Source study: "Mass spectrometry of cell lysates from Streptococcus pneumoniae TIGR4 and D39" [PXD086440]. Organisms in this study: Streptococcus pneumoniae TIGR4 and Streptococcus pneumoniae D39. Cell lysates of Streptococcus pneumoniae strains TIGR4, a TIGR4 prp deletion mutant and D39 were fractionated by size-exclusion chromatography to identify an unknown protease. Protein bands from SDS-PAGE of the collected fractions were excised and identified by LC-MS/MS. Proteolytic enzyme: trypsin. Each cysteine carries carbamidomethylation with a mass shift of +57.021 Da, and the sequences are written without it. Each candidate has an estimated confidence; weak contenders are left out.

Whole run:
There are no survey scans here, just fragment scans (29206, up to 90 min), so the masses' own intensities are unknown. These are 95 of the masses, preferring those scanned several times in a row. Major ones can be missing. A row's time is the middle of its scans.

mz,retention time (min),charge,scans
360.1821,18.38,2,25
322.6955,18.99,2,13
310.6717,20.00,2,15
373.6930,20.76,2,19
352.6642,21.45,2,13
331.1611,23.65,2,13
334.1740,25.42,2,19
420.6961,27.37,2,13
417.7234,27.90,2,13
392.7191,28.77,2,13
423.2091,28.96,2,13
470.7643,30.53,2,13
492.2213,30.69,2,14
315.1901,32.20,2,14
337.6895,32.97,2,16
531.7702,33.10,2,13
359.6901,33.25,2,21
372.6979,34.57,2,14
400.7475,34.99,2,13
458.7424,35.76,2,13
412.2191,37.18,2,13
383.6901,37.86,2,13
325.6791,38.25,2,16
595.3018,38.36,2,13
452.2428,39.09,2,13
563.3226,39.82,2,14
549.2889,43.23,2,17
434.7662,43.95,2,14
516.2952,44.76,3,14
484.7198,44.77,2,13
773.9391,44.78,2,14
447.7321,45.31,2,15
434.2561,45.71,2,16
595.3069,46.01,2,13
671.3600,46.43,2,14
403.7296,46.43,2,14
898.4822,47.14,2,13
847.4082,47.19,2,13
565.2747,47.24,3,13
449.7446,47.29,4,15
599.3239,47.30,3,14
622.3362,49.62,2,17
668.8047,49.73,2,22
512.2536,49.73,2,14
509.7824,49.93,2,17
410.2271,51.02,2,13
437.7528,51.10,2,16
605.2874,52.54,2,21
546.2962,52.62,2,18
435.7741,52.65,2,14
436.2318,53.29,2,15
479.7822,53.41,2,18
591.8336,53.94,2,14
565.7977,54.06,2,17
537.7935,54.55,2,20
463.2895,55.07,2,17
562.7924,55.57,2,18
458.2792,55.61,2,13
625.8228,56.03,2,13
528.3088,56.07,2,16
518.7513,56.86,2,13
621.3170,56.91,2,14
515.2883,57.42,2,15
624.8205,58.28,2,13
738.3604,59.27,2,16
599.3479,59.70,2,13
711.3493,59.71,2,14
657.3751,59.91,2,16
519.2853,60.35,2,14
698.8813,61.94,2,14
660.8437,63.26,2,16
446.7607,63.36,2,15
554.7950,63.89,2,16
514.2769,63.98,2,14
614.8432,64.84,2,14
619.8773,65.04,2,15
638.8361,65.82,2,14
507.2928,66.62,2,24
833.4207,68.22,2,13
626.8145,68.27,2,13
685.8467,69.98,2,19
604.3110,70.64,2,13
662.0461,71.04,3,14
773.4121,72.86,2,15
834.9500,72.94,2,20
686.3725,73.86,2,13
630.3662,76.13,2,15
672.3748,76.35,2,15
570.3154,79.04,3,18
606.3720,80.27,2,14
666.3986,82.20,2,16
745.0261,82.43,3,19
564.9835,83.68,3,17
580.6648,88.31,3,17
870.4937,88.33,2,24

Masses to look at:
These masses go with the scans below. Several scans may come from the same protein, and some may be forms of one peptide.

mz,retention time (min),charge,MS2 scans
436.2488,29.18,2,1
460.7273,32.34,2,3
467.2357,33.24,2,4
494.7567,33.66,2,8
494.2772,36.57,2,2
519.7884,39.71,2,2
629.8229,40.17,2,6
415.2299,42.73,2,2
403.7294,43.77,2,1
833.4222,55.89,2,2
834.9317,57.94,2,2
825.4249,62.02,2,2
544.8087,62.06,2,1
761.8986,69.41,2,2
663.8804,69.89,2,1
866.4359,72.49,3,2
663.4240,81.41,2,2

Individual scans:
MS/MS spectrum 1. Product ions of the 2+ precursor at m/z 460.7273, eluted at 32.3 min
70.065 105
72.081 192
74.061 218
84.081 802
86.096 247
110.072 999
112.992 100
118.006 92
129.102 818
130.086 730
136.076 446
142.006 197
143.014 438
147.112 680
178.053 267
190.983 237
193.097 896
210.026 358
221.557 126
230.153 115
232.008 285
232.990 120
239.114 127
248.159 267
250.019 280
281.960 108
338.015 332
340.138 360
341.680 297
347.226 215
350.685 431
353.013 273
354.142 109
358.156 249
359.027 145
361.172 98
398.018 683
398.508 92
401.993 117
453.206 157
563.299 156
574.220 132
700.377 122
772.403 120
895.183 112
Peptide matches:
1) GYHTDVTK	99%
Source protein: Zinc-binding lipoprotein AdcA (adcA, O05703)
Annotated peaks: 72.081 = immonium V | 84.081 = immonium K-NH3 | 110.072 = immonium H | 129.102 = y1-H2O | 130.086 = y1-NH3 | 136.076 = immonium Y | 147.112 = y1 | 193.097 = a2 | 239.114 = internal HT | 248.159 = y2 | 340.138 = b3-H2O | 341.680 = y6-H2O^2 | 347.226 = y3 | 350.685 = y6^2 | 453.206 = internal HTDV | 563.299 = y5 | 574.220 = b5

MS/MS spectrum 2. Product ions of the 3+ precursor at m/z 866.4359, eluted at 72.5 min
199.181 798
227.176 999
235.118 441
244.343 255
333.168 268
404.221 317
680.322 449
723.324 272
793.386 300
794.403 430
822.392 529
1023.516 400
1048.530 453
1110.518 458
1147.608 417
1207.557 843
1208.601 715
Peptide matches:
1) LIVPHTLCNVENPSTEIEFAGEK	90%
Source protein: a variant or close relative of L-lactate oxidase (lctO, A0A0H2ZRA5)
Annotated peaks: 199.181 = a2 | 227.176 = b2 | 235.118 = internal PH | 404.221 = y4 | 680.322 = y6 | 723.324 = internal PHTLCN | 1023.516 = y9 | 1110.518 = y10 | 1147.608 = b10

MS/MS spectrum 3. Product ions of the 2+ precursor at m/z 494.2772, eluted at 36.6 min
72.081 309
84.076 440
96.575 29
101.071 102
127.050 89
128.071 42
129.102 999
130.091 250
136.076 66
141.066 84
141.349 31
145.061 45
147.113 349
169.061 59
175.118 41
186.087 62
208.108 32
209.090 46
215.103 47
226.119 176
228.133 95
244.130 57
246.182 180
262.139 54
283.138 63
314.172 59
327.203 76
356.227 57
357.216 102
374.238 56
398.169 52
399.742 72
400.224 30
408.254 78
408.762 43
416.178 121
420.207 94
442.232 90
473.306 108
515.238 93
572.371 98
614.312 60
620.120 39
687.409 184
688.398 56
Peptide matches:
1) GDKDVVQVK	99%
Source protein: Tryptophan synthase beta chain (trpB, Q04IY9)
Annotated peaks: 72.081 = immonium V | 101.071 = immonium Q | 129.102 = y1-H2O | 145.061 = a2 | 147.113 = y1 | 246.182 = y2 | 283.138 = b3-H2O | 314.172 = internal DVV | 327.203 = internal VVQ | 356.227 = y3-H2O | 357.216 = y3-NH3 | 374.238 = y3 | 398.169 = b4-H2O | 399.742 = y7-NH3^2 | 408.254 = y7^2 | 416.178 = b4 | 442.232 = internal DVVQ | 473.306 = y4 | 515.238 = b5 | 572.371 = y5 | 614.312 = b6 | 687.409 = y6

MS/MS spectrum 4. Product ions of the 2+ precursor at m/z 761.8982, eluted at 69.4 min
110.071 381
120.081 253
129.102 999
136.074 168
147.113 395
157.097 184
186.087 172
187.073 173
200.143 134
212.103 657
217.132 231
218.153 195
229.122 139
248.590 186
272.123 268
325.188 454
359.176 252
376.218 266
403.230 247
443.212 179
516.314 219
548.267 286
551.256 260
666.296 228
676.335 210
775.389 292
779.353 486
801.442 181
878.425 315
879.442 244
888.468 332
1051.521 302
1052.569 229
Peptide matches:
1) FPNLYIVQGDGTAK	99%
Source protein: Trk system potassium uptake protein TrkA (SPD_0430, A0A0H2ZLN5)
Annotated peaks: 120.081 = immonium F | 129.102 = y1-H2O | 136.074 = immonium Y | 147.113 = y1 | 217.132 = a2 | 218.153 = y2 | 325.188 = internal PNL | 359.176 = b3 | 376.218 = y4 | 548.267 = y6 | 676.335 = y7 | 775.389 = y8 | 888.468 = y9

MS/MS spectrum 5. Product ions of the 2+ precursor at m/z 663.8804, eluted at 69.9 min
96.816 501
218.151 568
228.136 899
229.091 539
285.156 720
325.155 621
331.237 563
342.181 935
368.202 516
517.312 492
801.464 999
Peptide matches:
1) INNALGQVWLAK	99%
Source protein: Tryptophan synthase beta chain (trpB, Q04IY9)
Annotated peaks: 218.151 = y2 | 228.136 = b2 | 285.156 = internal GQV | 325.155 = b3-NH3 | 331.237 = y3 | 342.181 = b3 | 517.312 = y4 | 801.464 = y7

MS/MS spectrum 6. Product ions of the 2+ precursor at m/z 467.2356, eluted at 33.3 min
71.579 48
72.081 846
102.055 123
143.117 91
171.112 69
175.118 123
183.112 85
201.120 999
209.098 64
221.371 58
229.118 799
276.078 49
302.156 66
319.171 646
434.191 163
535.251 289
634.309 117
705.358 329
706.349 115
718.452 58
Peptide matches:
1) VEAVTDGSR	99%
Source protein: Tryptophan synthase beta chain (trpB, Q04IY9)
Annotated peaks: 72.081 = immonium V | 102.055 = immonium E | 143.117 = internal AV-CO | 171.112 = internal AV | 175.118 = y1 | 201.120 = a2 | 229.118 = b2 | 319.171 = y3 | 434.191 = y4 | 535.251 = y5 | 634.309 = y6 | 705.358 = y7

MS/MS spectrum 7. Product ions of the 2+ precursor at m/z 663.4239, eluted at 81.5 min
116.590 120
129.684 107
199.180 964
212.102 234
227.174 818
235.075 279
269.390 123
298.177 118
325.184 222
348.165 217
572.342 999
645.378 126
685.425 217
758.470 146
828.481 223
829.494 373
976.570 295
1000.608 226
Peptide matches:
1) LLVTTLLPNITK	90%
Source protein: Trk system potassium uptake protein TrkA (SPD_0430, A0A0H2ZLN5)
Annotated peaks: 199.180 = a2 | 212.102 = internal PN | 227.174 = b2 | 325.184 = internal LPN | 572.342 = y5 | 685.425 = y6 | 1000.608 = y9

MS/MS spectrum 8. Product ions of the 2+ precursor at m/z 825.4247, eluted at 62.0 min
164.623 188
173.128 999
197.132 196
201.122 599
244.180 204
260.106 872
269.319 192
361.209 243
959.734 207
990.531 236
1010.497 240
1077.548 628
Peptide matches:
1) TVMQLSGTQTIEDVK	60%
Source protein: a variant or close relative of L-lactate oxidase (lctO, A0A0H2ZRA5), if the peptide is right
Annotated peaks: 173.128 = a2 | 201.122 = b2 | 260.106 = internal MQ | 361.209 = y3 | 1077.548 = y10

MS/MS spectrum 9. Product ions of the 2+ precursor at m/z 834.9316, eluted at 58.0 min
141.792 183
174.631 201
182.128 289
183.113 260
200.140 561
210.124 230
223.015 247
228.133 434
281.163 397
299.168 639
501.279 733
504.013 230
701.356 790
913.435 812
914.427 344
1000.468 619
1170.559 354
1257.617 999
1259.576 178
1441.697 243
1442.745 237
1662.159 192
Peptide matches:
1) QVAISGLSPDAEPSAAR	99%
Source protein: Zinc-binding lipoprotein AdcA (adcA, O05703)
Annotated peaks: 200.140 = a2 | 210.124 = b2-H2O | 228.133 = b2 | 281.163 = b3-H2O | 299.168 = b3 | 501.279 = y5 | 701.356 = y7 | 913.435 = y9 | 1000.468 = y10 | 1170.559 = y12 | 1257.617 = y13

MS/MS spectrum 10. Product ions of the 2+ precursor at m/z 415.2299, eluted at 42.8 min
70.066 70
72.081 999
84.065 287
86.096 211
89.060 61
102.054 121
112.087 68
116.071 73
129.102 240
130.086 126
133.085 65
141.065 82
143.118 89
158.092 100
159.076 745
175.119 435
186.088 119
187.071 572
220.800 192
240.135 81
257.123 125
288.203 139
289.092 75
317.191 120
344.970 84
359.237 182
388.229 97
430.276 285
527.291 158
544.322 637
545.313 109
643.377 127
Peptide matches:
1) DAVNAALR	99%
Source protein: Tryptophan synthase beta chain (trpB, Q04IY9)
Annotated peaks: 72.081 = immonium V | 86.096 = immonium L/I | 112.087 = immonium R-NH3 | 158.092 = y1-NH3 | 159.076 = a2 | 175.119 = y1 | 186.088 = internal NA | 187.071 = b2 | 257.123 = internal NAA | 288.203 = y2 | 359.237 = y3 | 430.276 = y4 | 527.291 = y5-NH3 | 544.322 = y5

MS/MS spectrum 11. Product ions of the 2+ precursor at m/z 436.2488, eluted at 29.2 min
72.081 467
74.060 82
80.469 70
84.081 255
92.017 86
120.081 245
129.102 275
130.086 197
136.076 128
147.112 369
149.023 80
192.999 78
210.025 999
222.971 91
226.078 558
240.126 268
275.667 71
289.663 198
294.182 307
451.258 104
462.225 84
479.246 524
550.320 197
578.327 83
Peptide matches:
1) RGQHVFK	90%
Source protein: L-lactate oxidase (lctO, A0A0H2ZRA5)
Annotated peaks: 72.081 = immonium V | 84.081 = immonium K-NH3 | 120.081 = immonium F | 129.102 = y1-H2O | 130.086 = y1-NH3 | 147.112 = y1 | 240.126 = b4^2 | 289.663 = b5^2 | 294.182 = y2 | 462.225 = b4-NH3 | 479.246 = b4 | 550.320 = a5 | 578.327 = b5

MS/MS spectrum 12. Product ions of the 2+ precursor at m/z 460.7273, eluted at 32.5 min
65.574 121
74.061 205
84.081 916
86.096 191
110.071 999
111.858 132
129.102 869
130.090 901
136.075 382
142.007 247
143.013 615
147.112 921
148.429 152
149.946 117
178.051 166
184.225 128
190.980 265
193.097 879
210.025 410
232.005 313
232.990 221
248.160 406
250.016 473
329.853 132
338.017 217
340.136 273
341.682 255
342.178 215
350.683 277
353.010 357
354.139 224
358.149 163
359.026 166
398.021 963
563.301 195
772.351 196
The same precursor as scan 1 and at about the same time. Recurring here: that scan's y1, y2, y5 and y6^2.
Peptide matches:
1) GYHTDVTK	95%
Source protein: Zinc-binding lipoprotein AdcA (adcA, O05703)
Annotated peaks: 74.061 = immonium T | 84.081 = immonium K-NH3 | 110.071 = immonium H | 129.102 = y1-H2O | 136.075 = immonium Y | 147.112 = y1 | 193.097 = a2 | 248.160 = y2 | 340.136 = b3-H2O | 341.682 = y6-H2O^2 | 350.683 = y6^2 | 354.139 = internal HTD | 358.149 = b3 | 563.301 = y5

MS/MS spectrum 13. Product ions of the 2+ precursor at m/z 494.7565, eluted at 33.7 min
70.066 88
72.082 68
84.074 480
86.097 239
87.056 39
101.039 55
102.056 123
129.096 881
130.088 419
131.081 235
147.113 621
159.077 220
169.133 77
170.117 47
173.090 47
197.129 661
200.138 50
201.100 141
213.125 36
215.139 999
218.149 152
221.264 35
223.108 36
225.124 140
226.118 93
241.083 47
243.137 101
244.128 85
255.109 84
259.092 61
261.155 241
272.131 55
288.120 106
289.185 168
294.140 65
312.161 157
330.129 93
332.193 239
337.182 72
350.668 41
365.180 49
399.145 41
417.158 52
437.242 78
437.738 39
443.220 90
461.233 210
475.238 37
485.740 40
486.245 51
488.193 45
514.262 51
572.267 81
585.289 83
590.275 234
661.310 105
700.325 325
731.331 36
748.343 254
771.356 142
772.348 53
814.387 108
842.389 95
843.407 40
Peptide matches:
1) DRLEADAAK	99%
Source protein: Tryptophan synthase beta chain (trpB, Q04IY9)
Annotated peaks: 86.097 = immonium L/I | 102.056 = immonium E | 130.088 = y1-NH3 | 147.113 = y1 | 200.138 = y2-H2O | 218.149 = y2 | 255.109 = b2-NH3 | 272.131 = b2 | 289.185 = y3 | 294.140 = y6-NH3^2 | 350.668 = b6^2 | 437.242 = y8^2 | 485.740 = precursor-H2O^2 | 486.245 = precursor-NH3^2 | 514.262 = b4 | 585.289 = b5 | 700.325 = b6 | 771.356 = b7 | 842.389 = b8
Likely also present: EISAEEANK [z=2] - 261.155 = y2 | 332.193 = y3 | 461.233 = y4 | 590.275 = y5 | 661.310 = y6 | 748.343 = y7

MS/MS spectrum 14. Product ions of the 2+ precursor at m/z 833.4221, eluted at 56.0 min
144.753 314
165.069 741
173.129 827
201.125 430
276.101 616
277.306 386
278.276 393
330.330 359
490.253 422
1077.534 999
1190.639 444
Peptide matches:
1) TVM(ox)QLSGTQTIEDVK	90%
Source protein: a variant or close relative of L-lactate oxidase (lctO, A0A0H2ZRA5)
Annotated peaks: 173.129 = a2 | 201.125 = b2 | 276.101 = internal M(ox)Q | 490.253 = y4 | 1077.534 = y10 | 1190.639 = y11

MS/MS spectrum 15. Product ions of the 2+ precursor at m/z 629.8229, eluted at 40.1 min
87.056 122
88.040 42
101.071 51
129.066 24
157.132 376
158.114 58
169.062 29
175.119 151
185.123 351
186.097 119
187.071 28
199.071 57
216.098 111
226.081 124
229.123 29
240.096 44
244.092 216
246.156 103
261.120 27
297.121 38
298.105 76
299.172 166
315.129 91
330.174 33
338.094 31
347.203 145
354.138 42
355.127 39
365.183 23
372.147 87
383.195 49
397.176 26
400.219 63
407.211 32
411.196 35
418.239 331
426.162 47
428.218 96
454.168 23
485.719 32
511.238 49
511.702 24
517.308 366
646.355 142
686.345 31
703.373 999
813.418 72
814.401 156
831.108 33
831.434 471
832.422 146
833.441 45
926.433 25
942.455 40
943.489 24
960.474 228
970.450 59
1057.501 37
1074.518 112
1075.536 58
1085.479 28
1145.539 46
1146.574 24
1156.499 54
Peptide matches:
1) LANEQGEVATAR	99%
Source protein: L-lactate oxidase (lctO, A0A0H2ZRA5)
Annotated peaks: 87.056 = immonium N | 101.071 = immonium Q | 157.132 = a2 | 169.062 = internal GE-H2O | 175.119 = y1 | 187.071 = internal GE | 216.098 = internal NE-CO | 226.081 = internal NE-H2O | 244.092 = internal NE | 246.156 = y2 | 297.121 = internal ANE-H2O | 299.172 = b3 | 315.129 = internal ANE | 330.174 = y3-NH3 | 347.203 = y3 | 400.219 = a4 | 407.211 = y8-H2O^2 | 418.239 = y4 | 428.218 = b4 | 517.308 = y5 | 646.355 = y6 | 686.345 = y7-NH3 | 703.373 = y7 | 813.418 = y8-H2O | 814.401 = y8-NH3 | 831.434 = y8 | 942.455 = y9-H2O | 960.474 = y9 | 1057.501 = y10-NH3 | 1074.518 = y10 | 1145.539 = y11

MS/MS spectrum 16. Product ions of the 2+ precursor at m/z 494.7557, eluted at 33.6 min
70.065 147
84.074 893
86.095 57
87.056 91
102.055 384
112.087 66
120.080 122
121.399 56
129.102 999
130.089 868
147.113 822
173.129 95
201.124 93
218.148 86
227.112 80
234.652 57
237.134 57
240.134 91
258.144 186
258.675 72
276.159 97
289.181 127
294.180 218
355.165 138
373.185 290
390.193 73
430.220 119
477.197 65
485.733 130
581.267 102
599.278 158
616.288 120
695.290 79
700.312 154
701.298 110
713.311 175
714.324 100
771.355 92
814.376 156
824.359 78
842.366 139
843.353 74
Same precursor as scan 13 and at about the same time. Recurring here: that scan's b6, b7, y1, y2 and y3.
Peptide matches:
1) DRLEADAAK	90%
Source protein: Tryptophan synthase beta chain (trpB, Q04IY9)
Annotated peaks: 86.095 = immonium L/I | 112.087 = immonium R-NH3 | 129.102 = y1-H2O | 130.089 = y1-NH3 | 147.113 = y1 | 201.124 = y2-NH3 | 218.148 = y2 | 289.181 = y3 | 700.312 = b6 | 771.355 = b7

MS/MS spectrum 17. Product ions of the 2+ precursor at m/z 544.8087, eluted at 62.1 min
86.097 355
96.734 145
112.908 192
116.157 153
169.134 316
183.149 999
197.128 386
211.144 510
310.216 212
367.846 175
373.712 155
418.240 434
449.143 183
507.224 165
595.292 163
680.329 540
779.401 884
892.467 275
Peptide matches:
1) VPIVFDSGVR	90%
Source protein: L-lactate oxidase (lctO, A0A0H2ZRA5)
Annotated peaks: 86.097 = immonium L/I | 169.134 = a2 | 183.149 = internal PI-CO | 197.128 = b2 | 211.144 = internal PI | 310.216 = b3 | 418.240 = y4 | 680.329 = y6 | 779.401 = y7

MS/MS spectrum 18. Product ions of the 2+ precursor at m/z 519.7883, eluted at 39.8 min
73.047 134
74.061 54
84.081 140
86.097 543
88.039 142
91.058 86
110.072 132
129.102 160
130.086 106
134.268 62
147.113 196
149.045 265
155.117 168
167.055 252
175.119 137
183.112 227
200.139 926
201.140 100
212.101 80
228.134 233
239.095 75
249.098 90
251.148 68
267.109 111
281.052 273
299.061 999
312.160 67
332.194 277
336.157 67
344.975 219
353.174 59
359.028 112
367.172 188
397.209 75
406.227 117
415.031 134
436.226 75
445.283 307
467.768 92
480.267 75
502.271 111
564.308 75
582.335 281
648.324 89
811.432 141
Peptide matches:
1) NLTQHIGGAK	99%
Source protein: Tryptophan synthase beta chain (trpB, Q04IY9)
Annotated peaks: 74.061 = immonium T | 84.081 = immonium K-NH3 | 86.097 = immonium L/I | 110.072 = immonium H | 129.102 = y1-H2O | 130.086 = y1-NH3 | 147.113 = y1 | 200.139 = a2 | 201.140 = a2 isotope | 228.134 = b2 | 312.160 = b3-NH3 | 332.194 = y4 | 367.172 = internal TQH | 406.227 = y8^2 | 445.283 = y5 | 582.335 = y6 | 811.432 = y8

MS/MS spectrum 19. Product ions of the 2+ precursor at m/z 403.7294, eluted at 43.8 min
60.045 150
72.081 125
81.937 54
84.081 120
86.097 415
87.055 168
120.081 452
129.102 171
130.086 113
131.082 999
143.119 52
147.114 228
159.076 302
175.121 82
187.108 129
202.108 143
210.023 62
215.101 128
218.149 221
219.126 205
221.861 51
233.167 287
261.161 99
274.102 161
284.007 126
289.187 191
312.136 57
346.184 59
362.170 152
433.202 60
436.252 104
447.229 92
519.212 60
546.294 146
Peptide matches:
1) IFVTGNR	70%
Source protein: Trk system potassium uptake protein TrkA (SPD_0430, A0A0H2ZLN5), if the peptide is right
Annotated peaks: 72.081 = immonium V | 86.097 = immonium L/I | 87.055 = immonium N | 120.081 = immonium F | 175.121 = y1 | 233.167 = a2 | 261.161 = b2 | 346.184 = y3 | 447.229 = y4 | 546.294 = y5

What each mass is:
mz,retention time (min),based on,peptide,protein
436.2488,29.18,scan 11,RGQHVFK,lctO
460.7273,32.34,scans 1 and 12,GYHTDVTK,adcA
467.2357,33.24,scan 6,VEAVTDGSR,trpB
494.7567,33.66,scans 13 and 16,DRLEADAAK,trpB
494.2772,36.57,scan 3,GDKDVVQVK,trpB
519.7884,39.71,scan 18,NLTQHIGGAK,trpB
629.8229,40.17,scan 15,LANEQGEVATAR,lctO
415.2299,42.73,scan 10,DAVNAALR,trpB
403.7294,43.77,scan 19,IFVTGNR (uncertain),"Trk system potassium uptake protein TrkA (A0A0H2ZLN5), if the peptide is right"
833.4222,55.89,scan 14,TVM(ox)QLSGTQTIEDVK,a variant or close relative of lctO
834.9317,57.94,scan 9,QVAISGLSPDAEPSAAR,adcA
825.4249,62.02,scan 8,TVMQLSGTQTIEDVK (uncertain),"a variant or close relative of lctO, if the peptide is right"
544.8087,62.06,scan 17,VPIVFDSGVR,lctO
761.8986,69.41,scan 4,FPNLYIVQGDGTAK,Trk system potassium uptake protein TrkA (A0A0H2ZLN5)
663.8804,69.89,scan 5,INNALGQVWLAK,trpB
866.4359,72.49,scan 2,LIVPHTLCNVENPSTEIEFAGEK,a variant or close relative of lctO
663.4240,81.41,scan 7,LLVTTLLPNITK,Trk system potassium uptake protein TrkA (A0A0H2ZLN5)

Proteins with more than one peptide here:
- Scans 1, 9 and 12: 2 peptides of Zinc-binding lipoprotein AdcA (adcA, O05703). These scans cover residues 218-234 and 385-392 of its 501 residues.
- Scans 2, 11, 14, 15 and 17: 5 peptides of L-lactate oxidase (lctO, A0A0H2ZRA5) or of its close relatives. Scan 8 may belong here too.
- Scans 3, 5, 6, 10, 13, 16 and 18: 6 peptides of Tryptophan synthase beta chain (trpB, Q04IY9). These scans cover residues 67-76, 92-103, 160-168, 172-179 and 384-401 of its 407 residues.
- Scans 4 and 7: 2 peptides of Trk system potassium uptake protein TrkA (SPD_0430, A0A0H2ZLN5). These scans cover residues 268-281 and 431-442 of its 449 residues. Scan 19 may belong here too.